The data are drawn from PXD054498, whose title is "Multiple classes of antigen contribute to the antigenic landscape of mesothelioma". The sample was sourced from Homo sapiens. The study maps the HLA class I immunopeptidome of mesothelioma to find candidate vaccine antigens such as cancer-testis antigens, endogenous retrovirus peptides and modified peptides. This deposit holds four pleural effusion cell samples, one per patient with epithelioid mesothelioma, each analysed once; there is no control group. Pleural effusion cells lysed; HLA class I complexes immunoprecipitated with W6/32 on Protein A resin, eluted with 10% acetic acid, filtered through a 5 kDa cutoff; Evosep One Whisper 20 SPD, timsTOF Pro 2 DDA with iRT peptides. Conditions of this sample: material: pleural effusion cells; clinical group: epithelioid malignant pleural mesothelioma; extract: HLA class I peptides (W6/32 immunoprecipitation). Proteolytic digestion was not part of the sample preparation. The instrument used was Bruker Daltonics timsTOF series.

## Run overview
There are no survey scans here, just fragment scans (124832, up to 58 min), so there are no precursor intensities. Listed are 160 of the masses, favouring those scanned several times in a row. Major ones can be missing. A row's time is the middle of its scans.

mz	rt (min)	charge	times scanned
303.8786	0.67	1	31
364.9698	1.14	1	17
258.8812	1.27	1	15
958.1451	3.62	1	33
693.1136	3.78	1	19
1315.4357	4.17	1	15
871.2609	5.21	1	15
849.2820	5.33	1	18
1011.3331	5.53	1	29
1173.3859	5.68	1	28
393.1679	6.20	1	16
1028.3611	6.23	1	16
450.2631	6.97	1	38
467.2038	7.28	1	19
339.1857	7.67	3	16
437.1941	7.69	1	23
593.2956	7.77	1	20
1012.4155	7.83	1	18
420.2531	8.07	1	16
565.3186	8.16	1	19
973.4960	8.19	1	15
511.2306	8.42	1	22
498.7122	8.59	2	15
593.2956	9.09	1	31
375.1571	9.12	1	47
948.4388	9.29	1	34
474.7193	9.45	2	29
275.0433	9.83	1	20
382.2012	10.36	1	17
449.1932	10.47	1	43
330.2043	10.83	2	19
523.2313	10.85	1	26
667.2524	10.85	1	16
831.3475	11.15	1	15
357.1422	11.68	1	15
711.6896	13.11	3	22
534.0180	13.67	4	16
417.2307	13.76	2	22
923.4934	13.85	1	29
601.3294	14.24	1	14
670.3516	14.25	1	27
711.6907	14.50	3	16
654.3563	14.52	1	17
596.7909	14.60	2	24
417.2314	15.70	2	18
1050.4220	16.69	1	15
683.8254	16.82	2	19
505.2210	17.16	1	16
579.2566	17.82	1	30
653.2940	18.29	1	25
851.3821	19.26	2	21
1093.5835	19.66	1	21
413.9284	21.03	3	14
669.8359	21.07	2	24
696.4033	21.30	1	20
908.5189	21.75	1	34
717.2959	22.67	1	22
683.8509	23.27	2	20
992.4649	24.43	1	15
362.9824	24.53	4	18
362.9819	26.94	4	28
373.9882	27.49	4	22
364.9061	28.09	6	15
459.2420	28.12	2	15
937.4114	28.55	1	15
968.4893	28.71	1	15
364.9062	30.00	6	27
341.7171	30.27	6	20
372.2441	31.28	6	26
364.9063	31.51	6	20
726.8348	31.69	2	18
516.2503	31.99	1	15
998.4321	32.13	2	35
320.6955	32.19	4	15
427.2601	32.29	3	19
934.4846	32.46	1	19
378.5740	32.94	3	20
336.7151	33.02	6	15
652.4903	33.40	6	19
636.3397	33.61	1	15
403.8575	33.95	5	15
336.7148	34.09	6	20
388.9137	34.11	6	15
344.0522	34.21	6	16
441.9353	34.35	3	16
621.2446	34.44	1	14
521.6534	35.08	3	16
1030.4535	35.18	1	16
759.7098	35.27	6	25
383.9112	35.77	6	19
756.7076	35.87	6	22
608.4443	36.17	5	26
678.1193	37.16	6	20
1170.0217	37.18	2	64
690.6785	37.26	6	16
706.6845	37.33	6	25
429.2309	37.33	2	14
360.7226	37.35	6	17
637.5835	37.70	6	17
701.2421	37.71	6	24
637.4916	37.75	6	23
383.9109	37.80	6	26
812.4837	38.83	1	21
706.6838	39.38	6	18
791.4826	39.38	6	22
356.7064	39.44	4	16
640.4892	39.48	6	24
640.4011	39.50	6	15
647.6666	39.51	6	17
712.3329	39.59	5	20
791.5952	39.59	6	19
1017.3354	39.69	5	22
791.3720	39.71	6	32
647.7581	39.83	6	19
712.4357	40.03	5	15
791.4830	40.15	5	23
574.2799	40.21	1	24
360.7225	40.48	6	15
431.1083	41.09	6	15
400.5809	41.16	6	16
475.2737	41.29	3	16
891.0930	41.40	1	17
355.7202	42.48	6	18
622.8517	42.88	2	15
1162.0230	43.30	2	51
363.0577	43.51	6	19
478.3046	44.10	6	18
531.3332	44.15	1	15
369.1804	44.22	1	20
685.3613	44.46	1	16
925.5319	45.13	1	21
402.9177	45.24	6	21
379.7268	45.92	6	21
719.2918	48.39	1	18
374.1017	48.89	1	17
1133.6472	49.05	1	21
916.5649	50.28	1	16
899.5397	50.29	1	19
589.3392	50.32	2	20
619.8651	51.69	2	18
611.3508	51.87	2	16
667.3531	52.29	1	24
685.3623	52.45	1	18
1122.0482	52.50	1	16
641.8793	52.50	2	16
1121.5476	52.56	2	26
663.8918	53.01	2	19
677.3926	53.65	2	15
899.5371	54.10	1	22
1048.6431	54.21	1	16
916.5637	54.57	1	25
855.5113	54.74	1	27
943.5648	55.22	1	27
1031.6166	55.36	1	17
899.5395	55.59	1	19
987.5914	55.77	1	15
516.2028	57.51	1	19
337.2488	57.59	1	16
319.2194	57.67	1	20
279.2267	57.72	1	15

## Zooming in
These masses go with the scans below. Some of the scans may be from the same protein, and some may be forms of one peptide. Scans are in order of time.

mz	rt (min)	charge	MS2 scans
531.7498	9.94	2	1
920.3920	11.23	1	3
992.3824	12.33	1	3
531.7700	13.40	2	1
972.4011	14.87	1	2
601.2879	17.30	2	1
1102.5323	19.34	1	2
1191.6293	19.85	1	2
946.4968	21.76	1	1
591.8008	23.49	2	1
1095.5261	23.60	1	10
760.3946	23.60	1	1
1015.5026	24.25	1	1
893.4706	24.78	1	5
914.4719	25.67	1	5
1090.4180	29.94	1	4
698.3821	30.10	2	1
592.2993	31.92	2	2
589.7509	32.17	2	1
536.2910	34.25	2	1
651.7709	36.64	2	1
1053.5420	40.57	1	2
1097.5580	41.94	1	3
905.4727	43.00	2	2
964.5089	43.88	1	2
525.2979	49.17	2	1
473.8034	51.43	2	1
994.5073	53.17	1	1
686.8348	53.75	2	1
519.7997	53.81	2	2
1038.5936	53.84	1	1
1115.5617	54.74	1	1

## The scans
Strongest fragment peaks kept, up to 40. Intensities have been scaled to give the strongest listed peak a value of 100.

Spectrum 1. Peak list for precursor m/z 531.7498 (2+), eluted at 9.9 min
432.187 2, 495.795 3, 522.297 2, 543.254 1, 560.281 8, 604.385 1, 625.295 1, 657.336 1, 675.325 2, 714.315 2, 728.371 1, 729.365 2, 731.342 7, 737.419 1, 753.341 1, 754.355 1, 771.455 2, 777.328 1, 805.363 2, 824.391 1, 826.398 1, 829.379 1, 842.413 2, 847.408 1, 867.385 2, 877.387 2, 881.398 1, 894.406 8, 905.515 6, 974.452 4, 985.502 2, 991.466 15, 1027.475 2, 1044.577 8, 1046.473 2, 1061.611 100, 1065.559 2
Shortlist:
- APYGNPKNMA, probability 0.99
Assigned peaks: 560.281 y5; 731.342 y7; 894.406 y8; 991.466 y9; 728.371 b7; 842.413 b8; 543.254 y5-NH3; 714.315 y7-NH3; 877.387 y8-NH3; 974.452 y9-NH3; 824.391 b8-H2O; 432.187 int PYGN; 657.336 int PYGNPK

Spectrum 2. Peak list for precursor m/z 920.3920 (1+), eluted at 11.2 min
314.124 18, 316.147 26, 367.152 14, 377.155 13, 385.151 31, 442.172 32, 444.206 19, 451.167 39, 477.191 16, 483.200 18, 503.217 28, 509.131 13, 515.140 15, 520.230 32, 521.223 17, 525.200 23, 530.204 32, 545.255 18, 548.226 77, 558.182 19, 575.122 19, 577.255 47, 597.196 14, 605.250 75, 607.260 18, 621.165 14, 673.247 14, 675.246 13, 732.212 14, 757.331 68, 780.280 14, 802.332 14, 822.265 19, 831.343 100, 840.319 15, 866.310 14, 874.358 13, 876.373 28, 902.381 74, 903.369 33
Shortlist:
- YPDTAGPEA, probability 0.99
Assigned peaks: 316.147 y3; 444.206 y5; 545.255 y6; 757.331 y8; 477.191 b4; 548.226 b5; 605.250 b6; 831.343 b8; 520.230 a5; 577.255 a6; 902.381 precursor-H2O; 903.369 precursor-NH3

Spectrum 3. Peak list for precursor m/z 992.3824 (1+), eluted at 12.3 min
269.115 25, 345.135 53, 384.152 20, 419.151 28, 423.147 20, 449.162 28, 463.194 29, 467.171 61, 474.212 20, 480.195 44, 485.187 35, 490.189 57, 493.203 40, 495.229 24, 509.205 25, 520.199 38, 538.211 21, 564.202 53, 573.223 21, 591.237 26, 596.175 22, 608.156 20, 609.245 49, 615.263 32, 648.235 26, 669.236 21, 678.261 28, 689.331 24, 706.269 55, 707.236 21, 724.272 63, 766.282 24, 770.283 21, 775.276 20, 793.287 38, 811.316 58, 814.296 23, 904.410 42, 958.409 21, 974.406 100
Shortlist:
- AADSYTDSY, probability 0.99
Assigned peaks: 269.115 y2; 384.152 y3; 485.187 y4; 648.235 y5; 345.135 b4; 609.245 b6; 724.272 b7; 811.316 b8; 467.171 y4-H2O; 490.189 b5-H2O; 591.237 b6-H2O; 706.269 b7-H2O; 793.287 b8-H2O; 974.406 precursor-H2O

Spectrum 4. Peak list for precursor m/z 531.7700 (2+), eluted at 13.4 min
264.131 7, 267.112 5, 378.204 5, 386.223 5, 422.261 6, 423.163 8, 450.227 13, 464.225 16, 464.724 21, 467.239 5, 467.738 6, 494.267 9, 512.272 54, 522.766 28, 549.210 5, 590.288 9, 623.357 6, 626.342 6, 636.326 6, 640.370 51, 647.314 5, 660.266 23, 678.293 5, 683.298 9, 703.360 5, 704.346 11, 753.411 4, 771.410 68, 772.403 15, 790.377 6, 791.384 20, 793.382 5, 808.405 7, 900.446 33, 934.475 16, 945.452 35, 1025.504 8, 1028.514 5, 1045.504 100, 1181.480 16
Shortlist:
- QYMKGLSHV, probability 0.99
Assigned peaks: 512.272 y5; 640.370 y6; 771.410 y7; 934.475 y8; 467.738 y8^2; 423.163 b3; 808.405 b7; 945.452 b8; 494.267 y5-H2O; 623.357 y6-NH3; 753.411 y7-H2O; 703.360 b6-H2O; 704.346 b6-NH3; 790.377 b7-H2O; 791.384 b7-NH3; 464.225 b8-H2O^2; 464.724 b8-NH3^2; 264.131 a2; 522.766 precursor-H2O^2; 772.403 y7 13C

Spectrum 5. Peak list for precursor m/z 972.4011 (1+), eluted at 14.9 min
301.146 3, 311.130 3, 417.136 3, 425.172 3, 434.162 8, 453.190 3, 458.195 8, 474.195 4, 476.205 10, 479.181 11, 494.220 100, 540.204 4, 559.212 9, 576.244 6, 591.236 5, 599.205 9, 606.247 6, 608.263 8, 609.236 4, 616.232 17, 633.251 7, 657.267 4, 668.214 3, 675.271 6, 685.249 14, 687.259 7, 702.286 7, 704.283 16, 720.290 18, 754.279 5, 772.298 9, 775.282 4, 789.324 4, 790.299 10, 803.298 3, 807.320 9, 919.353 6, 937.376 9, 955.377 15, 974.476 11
Shortlist:
- YSNNPGSSF, probability 0.99
Assigned peaks: 494.220 y5; 608.263 y6; 479.181 b4; 633.251 b6; 720.290 b7; 807.320 b8; 476.205 y5-H2O; 591.236 y6-NH3; 559.212 b5-NH3; 616.232 b6-NH3; 702.286 b7-H2O; 790.299 b8-NH3; 955.377 precursor-NH3

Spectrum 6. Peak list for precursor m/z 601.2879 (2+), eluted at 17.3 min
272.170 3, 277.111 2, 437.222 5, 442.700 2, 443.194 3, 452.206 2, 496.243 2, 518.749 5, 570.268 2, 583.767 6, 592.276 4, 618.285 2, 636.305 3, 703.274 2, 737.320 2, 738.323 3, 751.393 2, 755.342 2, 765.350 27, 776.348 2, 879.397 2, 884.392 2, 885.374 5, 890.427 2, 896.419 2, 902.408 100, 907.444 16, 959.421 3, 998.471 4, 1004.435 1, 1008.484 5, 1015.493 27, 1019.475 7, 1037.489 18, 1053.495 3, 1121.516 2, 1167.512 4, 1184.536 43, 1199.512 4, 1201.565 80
Shortlist:
- WLHERGQEF, probability 0.99
Assigned peaks: 636.305 y5; 765.350 y6; 902.408 y7; 1015.493 y8; 437.222 b3; 907.444 b7; 518.749 b8^2; 884.392 y7-H2O; 885.374 y7-NH3; 442.700 y7-H2O^2; 443.194 y7-NH3^2; 998.471 y8-NH3; 890.427 b7-NH3; 1019.475 b8-NH3; 272.170 a2; 592.276 precursor-H2O^2; 1201.565 precursor

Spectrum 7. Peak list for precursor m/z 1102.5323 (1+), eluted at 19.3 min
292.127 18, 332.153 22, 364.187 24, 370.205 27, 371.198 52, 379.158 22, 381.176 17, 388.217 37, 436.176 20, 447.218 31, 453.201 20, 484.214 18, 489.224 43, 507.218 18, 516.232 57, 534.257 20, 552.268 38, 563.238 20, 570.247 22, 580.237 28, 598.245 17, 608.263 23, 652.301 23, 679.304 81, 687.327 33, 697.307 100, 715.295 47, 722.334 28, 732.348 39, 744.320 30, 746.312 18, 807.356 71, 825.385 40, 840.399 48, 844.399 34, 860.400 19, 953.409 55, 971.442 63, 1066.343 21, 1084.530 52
Shortlist:
- VYTTSYQQI, probability 0.99
Assigned peaks: 388.217 y3; 840.399 y7; 364.187 b3; 552.268 b5; 971.442 b8; 370.205 y3-H2O; 722.334 y6-NH3; 447.218 b4-H2O; 534.257 b5-H2O; 697.307 b6-H2O; 825.385 b7-H2O; 953.409 b8-H2O; 1084.530 precursor-H2O; 379.158 int SYQ; 453.201 int YTTS; 507.218 int SYQQ

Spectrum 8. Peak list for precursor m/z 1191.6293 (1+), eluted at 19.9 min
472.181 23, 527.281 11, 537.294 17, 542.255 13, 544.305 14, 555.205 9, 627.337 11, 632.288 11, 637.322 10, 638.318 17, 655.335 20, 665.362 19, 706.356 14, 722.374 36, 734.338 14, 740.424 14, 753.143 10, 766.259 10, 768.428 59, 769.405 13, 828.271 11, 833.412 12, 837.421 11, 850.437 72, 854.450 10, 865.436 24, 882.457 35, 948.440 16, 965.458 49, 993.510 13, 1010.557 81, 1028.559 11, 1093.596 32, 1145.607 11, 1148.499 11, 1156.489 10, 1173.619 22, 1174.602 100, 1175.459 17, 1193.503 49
Shortlist:
- LLDQGQLNKY, probability 0.99
Assigned peaks: 537.294 y4; 665.362 y5; 722.374 y6; 850.437 y7; 965.458 y8; 527.281 b5; 655.335 b6; 768.428 b7; 882.457 b8; 1010.557 b9; 833.412 y7-NH3; 948.440 y8-NH3; 637.322 b6-H2O; 638.318 b6-NH3; 865.436 b8-NH3; 993.510 b9-NH3; 627.337 a6; 740.424 a7; 1173.619 precursor-H2O; 1174.602 precursor-NH3

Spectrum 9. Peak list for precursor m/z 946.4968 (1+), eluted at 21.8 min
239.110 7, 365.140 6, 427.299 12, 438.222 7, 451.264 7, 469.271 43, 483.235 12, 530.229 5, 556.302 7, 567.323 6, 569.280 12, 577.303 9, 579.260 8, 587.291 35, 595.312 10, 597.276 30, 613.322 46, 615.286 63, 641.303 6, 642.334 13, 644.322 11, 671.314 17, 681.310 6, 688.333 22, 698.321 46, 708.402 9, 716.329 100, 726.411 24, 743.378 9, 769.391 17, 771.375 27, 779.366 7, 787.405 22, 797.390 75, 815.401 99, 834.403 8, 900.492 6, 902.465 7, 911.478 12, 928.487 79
Shortlist:
- GYIGSHTVL, probability 0.99
Assigned peaks: 469.271 y4; 556.302 y5; 613.322 y6; 726.411 y7; 615.286 b6; 716.329 b7; 815.401 b8; 451.264 y4-H2O; 595.312 y6-H2O; 708.402 y7-H2O; 597.276 b6-H2O; 698.321 b7-H2O; 797.390 b8-H2O; 587.291 a6; 688.333 a7; 787.405 a8; 928.487 precursor-H2O; 239.110 int HT

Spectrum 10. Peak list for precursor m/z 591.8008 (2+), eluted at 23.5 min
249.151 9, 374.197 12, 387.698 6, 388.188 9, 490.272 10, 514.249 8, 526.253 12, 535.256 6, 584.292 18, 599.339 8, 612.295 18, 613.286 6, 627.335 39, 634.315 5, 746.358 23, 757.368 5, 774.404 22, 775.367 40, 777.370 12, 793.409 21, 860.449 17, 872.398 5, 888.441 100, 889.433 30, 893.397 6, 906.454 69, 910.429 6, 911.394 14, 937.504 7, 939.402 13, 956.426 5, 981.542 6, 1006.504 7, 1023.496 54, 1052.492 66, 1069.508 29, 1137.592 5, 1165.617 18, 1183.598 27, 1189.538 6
Shortlist:
- LYGRHFNYL, probability 0.99
Assigned peaks: 906.454 y7; 1069.508 y8; 535.256 y8^2; 490.272 b4; 627.335 b5; 774.404 b6; 387.698 b6^2; 888.441 b7; 526.253 b8^2; 889.433 y7-NH3; 1052.492 y8-NH3; 757.368 b6-NH3; 249.151 a2; 599.339 a5; 860.449 a7; 514.249 int YGRH

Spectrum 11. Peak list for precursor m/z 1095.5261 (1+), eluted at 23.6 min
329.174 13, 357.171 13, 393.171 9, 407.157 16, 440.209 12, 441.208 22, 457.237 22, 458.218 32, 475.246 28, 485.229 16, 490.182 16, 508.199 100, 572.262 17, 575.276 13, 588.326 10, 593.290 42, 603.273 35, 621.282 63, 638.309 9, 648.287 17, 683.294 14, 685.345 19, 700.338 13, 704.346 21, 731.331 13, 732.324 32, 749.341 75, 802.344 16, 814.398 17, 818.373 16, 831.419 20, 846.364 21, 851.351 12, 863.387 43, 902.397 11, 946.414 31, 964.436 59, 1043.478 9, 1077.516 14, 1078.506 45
Shortlist:
- TYQDIQNTI, probability 0.99
Assigned peaks: 475.246 y4; 588.326 y5; 831.419 y7; 393.171 b3; 508.199 b4; 621.282 b5; 749.341 b6; 863.387 b7; 964.436 b8; 329.174 y3-H2O; 457.237 y4-H2O; 458.218 y4-NH3; 685.345 y6-H2O; 814.398 y7-NH3; 490.182 b4-H2O; 603.273 b5-H2O; 731.331 b6-H2O; 732.324 b6-NH3; 846.364 b7-NH3; 946.414 b8-H2O; 593.290 a5; 1077.516 precursor-H2O; 1078.506 precursor-NH3; 357.171 int QDI; 407.157 int YQD; 485.229 int QDIQ

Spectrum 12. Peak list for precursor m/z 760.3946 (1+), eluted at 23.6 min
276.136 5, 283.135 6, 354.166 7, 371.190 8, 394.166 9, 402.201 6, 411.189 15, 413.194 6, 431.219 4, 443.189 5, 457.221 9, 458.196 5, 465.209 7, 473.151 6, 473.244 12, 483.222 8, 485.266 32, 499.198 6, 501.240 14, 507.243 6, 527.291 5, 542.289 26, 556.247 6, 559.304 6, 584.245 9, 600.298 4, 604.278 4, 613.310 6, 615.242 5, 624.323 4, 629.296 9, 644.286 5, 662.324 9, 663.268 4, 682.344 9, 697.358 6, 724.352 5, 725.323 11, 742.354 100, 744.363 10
Shortlist:
- FAGPGAQL, probability 0.95
Assigned peaks: 485.266 y5; 542.289 y6; 276.136 b3; 501.240 b6; 629.296 b7; 371.190 y4-NH3; 483.222 b6-H2O; 473.244 a6; 283.135 int AGPG

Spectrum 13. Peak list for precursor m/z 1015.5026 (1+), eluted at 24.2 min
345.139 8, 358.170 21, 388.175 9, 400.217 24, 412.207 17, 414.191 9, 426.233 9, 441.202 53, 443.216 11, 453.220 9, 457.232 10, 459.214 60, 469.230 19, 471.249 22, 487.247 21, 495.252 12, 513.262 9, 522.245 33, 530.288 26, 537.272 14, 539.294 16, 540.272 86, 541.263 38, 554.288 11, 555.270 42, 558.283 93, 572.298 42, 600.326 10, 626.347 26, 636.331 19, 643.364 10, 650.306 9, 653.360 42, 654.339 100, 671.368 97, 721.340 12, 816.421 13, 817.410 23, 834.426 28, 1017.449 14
Shortlist:
- VTANTAIYY, probability 0.99
Assigned peaks: 345.139 y2; 487.247 b5; 558.283 b6; 671.368 b7; 834.426 b8; 469.230 b5-H2O; 540.272 b6-H2O; 541.263 b6-NH3; 653.360 b7-H2O; 654.339 b7-NH3; 816.421 b8-H2O; 817.410 b8-NH3; 530.288 a6; 643.364 a7; 358.170 int ANTA; 388.175 int TANT; 400.217 int NTAI

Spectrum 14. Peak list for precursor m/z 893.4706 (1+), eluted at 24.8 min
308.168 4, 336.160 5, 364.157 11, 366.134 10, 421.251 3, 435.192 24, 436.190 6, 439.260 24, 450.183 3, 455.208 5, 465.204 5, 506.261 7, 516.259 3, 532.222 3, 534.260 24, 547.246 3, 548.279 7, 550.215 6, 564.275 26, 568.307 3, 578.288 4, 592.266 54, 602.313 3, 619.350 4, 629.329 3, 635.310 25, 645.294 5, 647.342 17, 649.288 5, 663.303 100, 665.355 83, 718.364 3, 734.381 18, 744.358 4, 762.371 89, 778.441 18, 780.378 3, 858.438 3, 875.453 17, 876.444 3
Shortlist:
- DLPEHAVL, probability 0.99
Assigned peaks: 439.260 y4; 568.307 y5; 665.355 y6; 778.441 y7; 455.208 b4; 592.266 b5; 663.303 b6; 762.371 b7; 421.251 y4-H2O; 647.342 y6-H2O; 645.294 b6-H2O; 744.358 b7-H2O; 564.275 a5; 635.310 a6; 734.381 a7; 875.453 precursor-H2O; 876.444 precursor-NH3; 308.168 int HAV; 364.157 int PEH; 435.192 int PEHA; 534.260 int PEHAV; 436.190 int PEHA 13C

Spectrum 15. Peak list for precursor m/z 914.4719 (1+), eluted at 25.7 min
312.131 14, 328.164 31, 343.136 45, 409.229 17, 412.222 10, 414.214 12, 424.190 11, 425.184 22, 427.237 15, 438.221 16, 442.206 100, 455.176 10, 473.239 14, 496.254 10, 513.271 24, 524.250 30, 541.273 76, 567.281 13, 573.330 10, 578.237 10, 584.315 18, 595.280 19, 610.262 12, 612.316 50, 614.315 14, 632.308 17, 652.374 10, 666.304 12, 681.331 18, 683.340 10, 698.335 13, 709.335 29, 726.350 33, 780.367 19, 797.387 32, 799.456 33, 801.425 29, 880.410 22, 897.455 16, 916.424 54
Shortlist:
- NPMVVANAV, probability 0.99
Assigned peaks: 343.136 b3; 442.206 b4; 541.273 b5; 726.350 b7; 797.387 b8; 425.184 b4-NH3; 524.250 b5-NH3; 595.280 b6-NH3; 780.367 b8-NH3; 414.214 a4; 513.271 a5; 328.164 int PMV; 427.237 int PMVV; 612.316 int PMVVAN

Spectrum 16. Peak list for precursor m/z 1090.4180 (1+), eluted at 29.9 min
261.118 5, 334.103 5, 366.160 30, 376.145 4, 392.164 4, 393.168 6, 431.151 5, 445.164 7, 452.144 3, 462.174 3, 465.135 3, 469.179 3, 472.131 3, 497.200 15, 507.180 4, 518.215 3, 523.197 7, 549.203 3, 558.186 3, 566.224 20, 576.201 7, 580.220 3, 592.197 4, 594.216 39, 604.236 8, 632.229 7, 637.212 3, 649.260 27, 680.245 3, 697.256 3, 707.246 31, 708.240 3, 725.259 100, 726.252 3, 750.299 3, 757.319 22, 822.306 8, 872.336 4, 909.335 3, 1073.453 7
Shortlist:
- MSDPYMPSY, probability 0.99
Assigned peaks: 366.160 y3; 497.200 y4; 757.319 y6; 872.336 y7; 334.103 b3; 431.151 b4; 594.216 b5; 725.259 b6; 822.306 b7; 909.335 b8; 576.201 b5-H2O; 707.246 b6-H2O; 566.224 a5; 697.256 a6; 261.118 int PY; 376.145 int DPY; 392.164 int PYM; 507.180 int DPYM; 708.240 b6-H2O 13C; 726.252 b6 13C

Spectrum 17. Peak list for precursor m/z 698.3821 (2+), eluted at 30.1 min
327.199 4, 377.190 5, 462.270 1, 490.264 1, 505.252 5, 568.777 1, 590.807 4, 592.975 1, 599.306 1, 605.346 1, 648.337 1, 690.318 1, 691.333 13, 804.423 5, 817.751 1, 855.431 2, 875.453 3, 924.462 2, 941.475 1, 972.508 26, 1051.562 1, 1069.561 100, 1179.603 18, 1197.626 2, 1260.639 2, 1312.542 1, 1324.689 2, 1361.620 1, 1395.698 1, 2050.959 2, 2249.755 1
Shortlist:
- VVQPPALWQTEK, probability 0.99
Assigned peaks: 377.190 y3; 505.252 y4; 691.333 y5; 804.423 y6; 875.453 y7; 972.508 y8; 1069.561 y9; 1197.626 y10; 599.306 y10^2; 327.199 b3; 1051.562 y9-H2O; 1179.603 y10-H2O; 590.807 y10-NH3^2

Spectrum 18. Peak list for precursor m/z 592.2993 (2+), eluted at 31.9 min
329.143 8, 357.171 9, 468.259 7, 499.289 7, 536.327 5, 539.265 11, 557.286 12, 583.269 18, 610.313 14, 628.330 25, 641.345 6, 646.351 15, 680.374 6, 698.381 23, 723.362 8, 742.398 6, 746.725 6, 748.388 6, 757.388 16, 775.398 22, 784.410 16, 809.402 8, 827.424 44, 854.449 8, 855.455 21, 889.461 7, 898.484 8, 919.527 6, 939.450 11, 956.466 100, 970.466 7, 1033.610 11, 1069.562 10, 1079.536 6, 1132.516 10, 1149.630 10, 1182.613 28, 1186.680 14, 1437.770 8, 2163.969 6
Shortlist:
- NLEEGKLAFY, probability 0.99
Assigned peaks: 329.143 y2; 641.345 y5; 698.381 y6; 827.424 y7; 956.466 y8; 1069.562 y9; 357.171 b3; 784.410 b7; 855.455 b8; 809.402 y7-H2O; 939.450 y8-NH3

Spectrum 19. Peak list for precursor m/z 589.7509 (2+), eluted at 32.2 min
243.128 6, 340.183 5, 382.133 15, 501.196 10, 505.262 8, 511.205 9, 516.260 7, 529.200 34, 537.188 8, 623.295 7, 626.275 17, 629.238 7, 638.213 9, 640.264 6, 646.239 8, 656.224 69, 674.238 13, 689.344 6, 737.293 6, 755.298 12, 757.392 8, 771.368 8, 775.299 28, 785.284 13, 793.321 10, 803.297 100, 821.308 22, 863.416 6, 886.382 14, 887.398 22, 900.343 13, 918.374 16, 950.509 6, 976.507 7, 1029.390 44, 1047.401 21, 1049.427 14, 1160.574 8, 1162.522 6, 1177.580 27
Shortlist:
- EYDEHFPEI, probability 0.99
Assigned peaks: 505.262 y4; 771.368 y6; 886.382 y7; 1049.427 y8; 537.188 b4; 674.238 b5; 821.308 b6; 918.374 b7; 1047.401 b8; 243.128 y2-H2O; 340.183 y3-H2O; 656.224 b5-H2O; 803.297 b6-H2O; 900.343 b7-H2O; 1029.390 b8-H2O; 646.239 a5; 793.321 a6; 382.133 int DEH; 529.200 int DEHF

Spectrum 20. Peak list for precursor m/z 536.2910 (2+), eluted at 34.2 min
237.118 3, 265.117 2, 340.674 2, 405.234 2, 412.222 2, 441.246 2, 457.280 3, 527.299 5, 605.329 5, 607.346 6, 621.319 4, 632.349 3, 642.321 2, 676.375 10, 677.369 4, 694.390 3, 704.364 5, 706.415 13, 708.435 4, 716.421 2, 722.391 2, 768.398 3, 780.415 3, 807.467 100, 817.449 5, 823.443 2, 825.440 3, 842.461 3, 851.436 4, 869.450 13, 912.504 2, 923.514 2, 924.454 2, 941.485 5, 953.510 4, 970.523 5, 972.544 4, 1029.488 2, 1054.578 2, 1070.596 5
Shortlist:
- TYTVRTFAL, probability 0.99
Assigned peaks: 607.346 y5; 706.415 y6; 807.467 y7; 970.523 y8; 265.117 b2; 621.319 b5; 722.391 b6; 869.450 b7; 953.510 y8-NH3; 704.364 b6-H2O; 851.436 b7-H2O; 237.118 a2; 694.390 a6; 527.299 precursor-H2O^2

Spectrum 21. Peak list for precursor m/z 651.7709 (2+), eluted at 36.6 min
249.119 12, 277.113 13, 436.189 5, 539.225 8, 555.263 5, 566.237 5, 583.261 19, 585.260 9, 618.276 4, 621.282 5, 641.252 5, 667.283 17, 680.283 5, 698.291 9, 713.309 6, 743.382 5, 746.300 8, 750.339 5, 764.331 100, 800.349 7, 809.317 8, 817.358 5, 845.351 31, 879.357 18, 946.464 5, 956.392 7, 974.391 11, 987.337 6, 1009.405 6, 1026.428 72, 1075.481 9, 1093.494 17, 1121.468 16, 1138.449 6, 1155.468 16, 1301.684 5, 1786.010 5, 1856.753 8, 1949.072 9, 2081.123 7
Shortlist:
- FEFDPHSNFY, probability 0.99
Assigned peaks: 667.283 y5; 764.331 y6; 879.357 y7; 1026.428 y8; 1155.468 y9; 277.113 b2; 539.225 b4; 974.391 b8; 1121.468 b9; 1009.405 y8-NH3; 1138.449 y9-NH3; 956.392 b8-H2O; 249.119 a2; 436.189 int PHSN; 583.261 int PHSNF

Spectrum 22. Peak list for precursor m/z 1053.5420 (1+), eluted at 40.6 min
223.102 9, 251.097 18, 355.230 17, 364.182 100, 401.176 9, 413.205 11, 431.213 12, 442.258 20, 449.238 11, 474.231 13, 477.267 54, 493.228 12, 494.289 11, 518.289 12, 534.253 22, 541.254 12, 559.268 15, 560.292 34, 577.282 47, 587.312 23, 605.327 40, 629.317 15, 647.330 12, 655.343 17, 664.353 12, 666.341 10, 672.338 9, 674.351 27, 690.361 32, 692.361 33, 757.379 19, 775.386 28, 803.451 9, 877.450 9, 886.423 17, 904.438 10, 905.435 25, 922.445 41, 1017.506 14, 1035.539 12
Shortlist:
- SYLLQSTEL, probability 0.99
Assigned peaks: 577.282 y5; 690.361 y6; 803.451 y7; 251.097 b2; 364.182 b3; 477.267 b4; 605.327 b5; 692.361 b6; 922.445 b8; 431.213 y4-H2O; 559.268 y5-H2O; 672.338 y6-H2O; 587.312 b5-H2O; 674.351 b6-H2O; 775.386 b7-H2O; 904.438 b8-H2O; 905.435 b8-NH3; 223.102 a2; 664.353 a6; 1035.539 precursor-H2O; 355.230 int LLQ; 442.258 int LLQS; 518.289 int YLLQ

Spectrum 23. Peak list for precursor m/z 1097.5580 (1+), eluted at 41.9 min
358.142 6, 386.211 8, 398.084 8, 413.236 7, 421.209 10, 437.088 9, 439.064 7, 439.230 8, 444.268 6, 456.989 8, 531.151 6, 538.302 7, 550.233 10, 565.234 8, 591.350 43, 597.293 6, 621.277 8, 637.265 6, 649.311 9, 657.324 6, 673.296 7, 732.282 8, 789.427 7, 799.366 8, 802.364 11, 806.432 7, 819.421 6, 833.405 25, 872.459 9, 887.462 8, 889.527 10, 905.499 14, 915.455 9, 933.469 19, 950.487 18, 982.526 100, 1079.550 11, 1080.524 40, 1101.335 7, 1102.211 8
Shortlist:
- DYVEGLRVF, probability 0.90
Assigned peaks: 591.350 y5; 982.526 y8; 833.405 b7; 915.455 b8-NH3; 1079.550 precursor-H2O; 1080.524 precursor-NH3

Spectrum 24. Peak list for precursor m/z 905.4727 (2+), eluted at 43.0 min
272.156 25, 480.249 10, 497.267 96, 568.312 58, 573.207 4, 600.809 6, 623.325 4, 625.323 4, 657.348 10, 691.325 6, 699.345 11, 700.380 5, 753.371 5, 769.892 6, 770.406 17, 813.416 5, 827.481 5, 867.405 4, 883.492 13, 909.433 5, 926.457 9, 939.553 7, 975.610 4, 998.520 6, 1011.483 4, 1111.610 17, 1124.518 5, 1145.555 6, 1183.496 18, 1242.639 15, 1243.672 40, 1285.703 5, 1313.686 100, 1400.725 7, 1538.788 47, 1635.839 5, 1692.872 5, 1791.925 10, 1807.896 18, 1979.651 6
Shortlist: not identified

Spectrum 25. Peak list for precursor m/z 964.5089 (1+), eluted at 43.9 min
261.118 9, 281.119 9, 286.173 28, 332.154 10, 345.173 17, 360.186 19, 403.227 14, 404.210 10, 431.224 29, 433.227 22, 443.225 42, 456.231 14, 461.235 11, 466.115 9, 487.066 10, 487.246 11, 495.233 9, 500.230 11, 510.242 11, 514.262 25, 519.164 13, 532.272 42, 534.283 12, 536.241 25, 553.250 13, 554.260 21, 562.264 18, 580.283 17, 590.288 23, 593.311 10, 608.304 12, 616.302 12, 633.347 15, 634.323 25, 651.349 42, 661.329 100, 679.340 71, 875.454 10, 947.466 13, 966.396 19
Shortlist:
- APYVTFPVA, probability 0.99
Assigned peaks: 286.173 y3; 433.227 y4; 534.283 y5; 633.347 y6; 332.154 b3; 431.224 b4; 532.272 b5; 679.340 b6; 875.454 b8; 514.262 b5-H2O; 661.329 b6-H2O; 403.227 a4; 651.349 a6; 947.466 precursor-NH3; 261.118 int PY; 360.186 int PYV; 461.235 int PYVT; 608.304 int PYVTF

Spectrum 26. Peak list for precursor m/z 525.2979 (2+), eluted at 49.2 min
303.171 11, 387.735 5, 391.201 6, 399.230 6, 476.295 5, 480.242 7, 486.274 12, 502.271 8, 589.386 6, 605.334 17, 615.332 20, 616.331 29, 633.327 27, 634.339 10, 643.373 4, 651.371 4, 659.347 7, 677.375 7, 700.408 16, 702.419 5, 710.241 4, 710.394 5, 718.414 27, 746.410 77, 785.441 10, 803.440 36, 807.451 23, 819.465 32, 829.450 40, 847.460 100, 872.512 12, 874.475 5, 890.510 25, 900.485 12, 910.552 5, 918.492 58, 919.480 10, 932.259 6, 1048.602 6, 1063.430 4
Shortlist:
- ELRSFLTAL, probability 0.99
Assigned peaks: 651.371 y6; 807.451 y7; 399.230 b3; 633.327 b5; 746.410 b6; 847.460 b7; 918.492 b8; 829.450 b7-H2O; 900.485 b8-H2O; 605.334 a5; 718.414 a6; 819.465 a7; 890.510 a8; 391.201 int RSF; 634.339 b5 13C; 919.480 b8 13C

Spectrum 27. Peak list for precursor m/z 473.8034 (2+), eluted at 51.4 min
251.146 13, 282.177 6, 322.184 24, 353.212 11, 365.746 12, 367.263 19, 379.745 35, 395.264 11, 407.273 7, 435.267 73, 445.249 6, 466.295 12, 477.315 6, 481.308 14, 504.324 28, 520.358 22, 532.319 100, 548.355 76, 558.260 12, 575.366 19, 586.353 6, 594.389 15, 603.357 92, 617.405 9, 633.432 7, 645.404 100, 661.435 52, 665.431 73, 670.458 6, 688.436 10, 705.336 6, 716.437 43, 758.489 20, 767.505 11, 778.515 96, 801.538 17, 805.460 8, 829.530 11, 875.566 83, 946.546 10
Shortlist:
- APLALHLLV, probability 0.99
Assigned peaks: 481.308 y4; 594.389 y5; 665.431 y6; 778.515 y7; 875.566 y8; 282.177 b3; 353.212 b4; 466.295 b5; 603.357 b6; 716.437 b7; 829.530 b8; 575.366 a6; 688.436 a7; 322.184 int ALH; 395.264 int PLAL; 435.267 int LALH; 477.315 int LHLL; 532.319 int PLALH; 645.404 int PLALHL

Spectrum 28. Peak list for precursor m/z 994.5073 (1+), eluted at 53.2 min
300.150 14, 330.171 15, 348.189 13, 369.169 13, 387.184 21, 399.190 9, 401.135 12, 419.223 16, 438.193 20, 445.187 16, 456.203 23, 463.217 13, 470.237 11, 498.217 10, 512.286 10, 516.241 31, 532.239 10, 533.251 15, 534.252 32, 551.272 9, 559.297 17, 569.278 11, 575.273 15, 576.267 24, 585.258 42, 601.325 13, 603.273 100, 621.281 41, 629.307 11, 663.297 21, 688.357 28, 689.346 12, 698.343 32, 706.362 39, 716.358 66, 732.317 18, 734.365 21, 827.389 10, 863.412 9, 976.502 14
Shortlist:
- FSIADSIEL, probability 0.99
Assigned peaks: 348.189 b3; 419.223 b4; 534.252 b5; 621.281 b6; 734.365 b7; 863.412 b8; 629.307 y6-H2O; 516.241 b5-H2O; 603.273 b6-H2O; 716.358 b7-H2O; 706.362 a7; 976.502 precursor-H2O; 300.150 int IAD; 387.184 int SIAD; 445.187 int DSIE

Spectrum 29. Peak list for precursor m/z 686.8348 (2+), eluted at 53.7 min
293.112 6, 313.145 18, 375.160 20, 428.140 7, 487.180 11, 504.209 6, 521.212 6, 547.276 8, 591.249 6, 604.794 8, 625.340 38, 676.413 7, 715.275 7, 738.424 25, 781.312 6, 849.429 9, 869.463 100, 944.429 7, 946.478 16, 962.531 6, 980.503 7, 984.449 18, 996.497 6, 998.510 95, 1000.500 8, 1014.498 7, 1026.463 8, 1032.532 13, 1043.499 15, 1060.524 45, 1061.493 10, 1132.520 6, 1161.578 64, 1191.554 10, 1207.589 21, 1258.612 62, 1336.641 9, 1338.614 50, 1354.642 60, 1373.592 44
Shortlist:
- NPYEMIRGVFF, probability 0.99
Assigned peaks: 313.145 y2; 625.340 y5; 738.424 y6; 869.463 y7; 998.510 y8; 1161.578 y9; 1258.612 y10; 375.160 b3; 504.209 b4; 1060.524 b9; 1207.589 b10; 980.503 y8-H2O; 487.180 b4-NH3; 944.429 b8-NH3; 1043.499 b9-NH3; 1032.532 a9; 293.112 int YE

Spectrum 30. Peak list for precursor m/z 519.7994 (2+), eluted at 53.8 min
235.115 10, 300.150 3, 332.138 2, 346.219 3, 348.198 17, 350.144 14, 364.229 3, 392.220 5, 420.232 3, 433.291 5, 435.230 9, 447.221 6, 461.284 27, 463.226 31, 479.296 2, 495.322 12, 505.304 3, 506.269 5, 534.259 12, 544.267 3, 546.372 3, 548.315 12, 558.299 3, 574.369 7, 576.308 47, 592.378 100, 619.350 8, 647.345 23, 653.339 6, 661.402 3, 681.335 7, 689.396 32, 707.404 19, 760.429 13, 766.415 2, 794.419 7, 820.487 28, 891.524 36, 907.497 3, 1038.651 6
Shortlist:
- FAIDPHLLL, probability 0.99
Assigned peaks: 495.322 y4; 592.378 y5; 707.404 y6; 820.487 y7; 891.524 y8; 447.221 b4; 681.335 b6; 794.419 b7; 907.497 b8; 689.396 y6-H2O; 653.339 a6; 766.415 a7; 235.115 int PH; 300.150 int AID; 348.198 int PHL; 350.144 int DPH; 364.229 int HLL; 461.284 int PHLL; 463.226 int IDPH

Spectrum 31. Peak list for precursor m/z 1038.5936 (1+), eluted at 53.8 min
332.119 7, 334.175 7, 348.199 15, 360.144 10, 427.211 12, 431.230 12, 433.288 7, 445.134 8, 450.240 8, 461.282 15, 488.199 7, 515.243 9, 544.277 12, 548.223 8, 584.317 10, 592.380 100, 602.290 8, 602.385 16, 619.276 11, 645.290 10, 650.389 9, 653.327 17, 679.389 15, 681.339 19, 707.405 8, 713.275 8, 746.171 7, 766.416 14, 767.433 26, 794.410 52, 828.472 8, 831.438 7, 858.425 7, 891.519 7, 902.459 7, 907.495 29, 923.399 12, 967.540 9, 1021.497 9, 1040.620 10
Same neutral mass as scan 30, in a different charge state and at about the same time. Recurring here: that scan's b6, b7, b8, y5, y6 and y8.
Shortlist:
- FAIDPHLLL, probability 0.99
Assigned peaks: 592.380 y5; 707.405 y6; 891.519 y8; 544.277 b5; 681.339 b6; 794.410 b7; 907.495 b8; 766.416 a7; 348.199 int PHL; 461.282 int PHLL

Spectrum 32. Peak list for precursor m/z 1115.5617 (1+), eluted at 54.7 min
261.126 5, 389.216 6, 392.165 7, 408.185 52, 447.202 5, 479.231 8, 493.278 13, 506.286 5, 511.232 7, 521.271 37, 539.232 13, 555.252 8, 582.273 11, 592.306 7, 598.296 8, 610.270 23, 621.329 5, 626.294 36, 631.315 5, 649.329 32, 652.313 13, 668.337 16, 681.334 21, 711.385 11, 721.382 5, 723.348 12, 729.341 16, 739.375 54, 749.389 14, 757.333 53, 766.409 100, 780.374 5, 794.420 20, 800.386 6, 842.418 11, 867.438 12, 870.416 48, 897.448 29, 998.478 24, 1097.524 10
Shortlist:
- FAMPYFIQV, probability 0.99
Assigned peaks: 766.409 y6; 897.448 y7; 447.202 b4; 610.270 b5; 757.333 b6; 870.416 b7; 998.478 b8; 749.389 y6-NH3; 582.273 a5; 729.341 a6; 842.418 a7; 261.126 int PY; 389.216 int FIQ; 392.165 int MPY; 408.185 int PYF; 521.271 int PYFI; 539.232 int MPYF; 649.329 int PYFIQ

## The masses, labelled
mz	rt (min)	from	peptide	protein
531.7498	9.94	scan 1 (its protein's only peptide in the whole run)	APYGNPKNMA	FAM168A (rests on one peptide)
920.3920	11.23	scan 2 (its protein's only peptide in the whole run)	YPDTAGPEA	CORO1C (or a close relative) (rests on one peptide)
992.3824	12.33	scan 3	AADSYTDSY	SON
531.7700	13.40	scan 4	QYMKGLSHV	TTC13
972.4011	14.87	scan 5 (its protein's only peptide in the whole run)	YSNNPGSSF	MS4A7 (rests on one peptide)
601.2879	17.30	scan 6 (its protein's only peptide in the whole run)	WLHERGQEF	P4HA1 (rests on one peptide)
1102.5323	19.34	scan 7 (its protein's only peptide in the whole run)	VYTTSYQQI	NFYB (rests on one peptide)
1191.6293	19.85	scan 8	LLDQGQLNKY	CLTC
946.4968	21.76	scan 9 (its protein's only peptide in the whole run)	GYIGSHTVL	GALE (rests on one peptide)
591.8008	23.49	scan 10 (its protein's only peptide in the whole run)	LYGRHFNYL	TENT4B (rests on one peptide)
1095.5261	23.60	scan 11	TYQDIQNTI	POLR2A
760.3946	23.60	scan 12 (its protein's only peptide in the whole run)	FAGPGAQL	CTC1 (rests on one peptide)
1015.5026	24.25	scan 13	VTANTAIYY	POLR2A
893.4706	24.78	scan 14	DLPEHAVL	HNRNPU
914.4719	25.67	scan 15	NPMVVANAV	AP1B1 (or a close relative)
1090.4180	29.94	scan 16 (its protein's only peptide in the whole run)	MSDPYMPSY	YTHDF3 (rests on one peptide)
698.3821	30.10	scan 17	VVQPPALWQTEK	IL4I1
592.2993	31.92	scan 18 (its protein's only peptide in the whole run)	NLEEGKLAFY	RNF135 (rests on one peptide)
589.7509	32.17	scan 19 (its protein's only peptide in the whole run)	EYDEHFPEI	MAGED4 (rests on one peptide)
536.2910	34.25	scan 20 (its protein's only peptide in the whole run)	TYTVRTFAL	PTPRF (rests on one peptide)
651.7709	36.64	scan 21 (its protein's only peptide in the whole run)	FEFDPHSNFY	TLR8 (rests on one peptide)
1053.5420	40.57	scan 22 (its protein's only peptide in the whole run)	SYLLQSTEL	RIN3 (rests on one peptide)
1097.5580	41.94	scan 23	DYVEGLRVF	MYL6
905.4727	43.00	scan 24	unlabelled	-
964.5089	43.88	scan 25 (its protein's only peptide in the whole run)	APYVTFPVA	SMIM12 (rests on one peptide)
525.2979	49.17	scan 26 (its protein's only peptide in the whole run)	ELRSFLTAL	IGSF6 (rests on one peptide)
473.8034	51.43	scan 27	APLALHLLV	IL4I1
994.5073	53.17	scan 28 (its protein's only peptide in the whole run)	FSIADSIEL	SHCBP1 (rests on one peptide)
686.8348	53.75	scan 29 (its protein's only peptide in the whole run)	NPYEMIRGVFF	CMTR1 (rests on one peptide)
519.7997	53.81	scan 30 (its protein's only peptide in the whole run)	FAIDPHLLL	PDS5A (rests on one peptide)
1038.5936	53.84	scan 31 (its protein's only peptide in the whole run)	FAIDPHLLL	PDS5A (rests on one peptide)
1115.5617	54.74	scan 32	FAMPYFIQV	CLTC

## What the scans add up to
- Scans 8 and 32: 2 peptides of Clathrin heavy chain 1 (CLTC, Q00610). These scans cover residues 421-430 and 1594-1602 of its 1675 residues.
- Scans 11 and 13: 2 peptides of DNA-directed RNA polymerase II subunit RPB1 (POLR2A, P24928). These scans cover residues 698-706 and 1169-1177 of its 1970 residues.
- Scans 17 and 27: 2 peptides of L-amino-acid oxidase (IL4I1, Q96RQ9). These scans cover residues 2-10 and 455-466 of its 567 residues.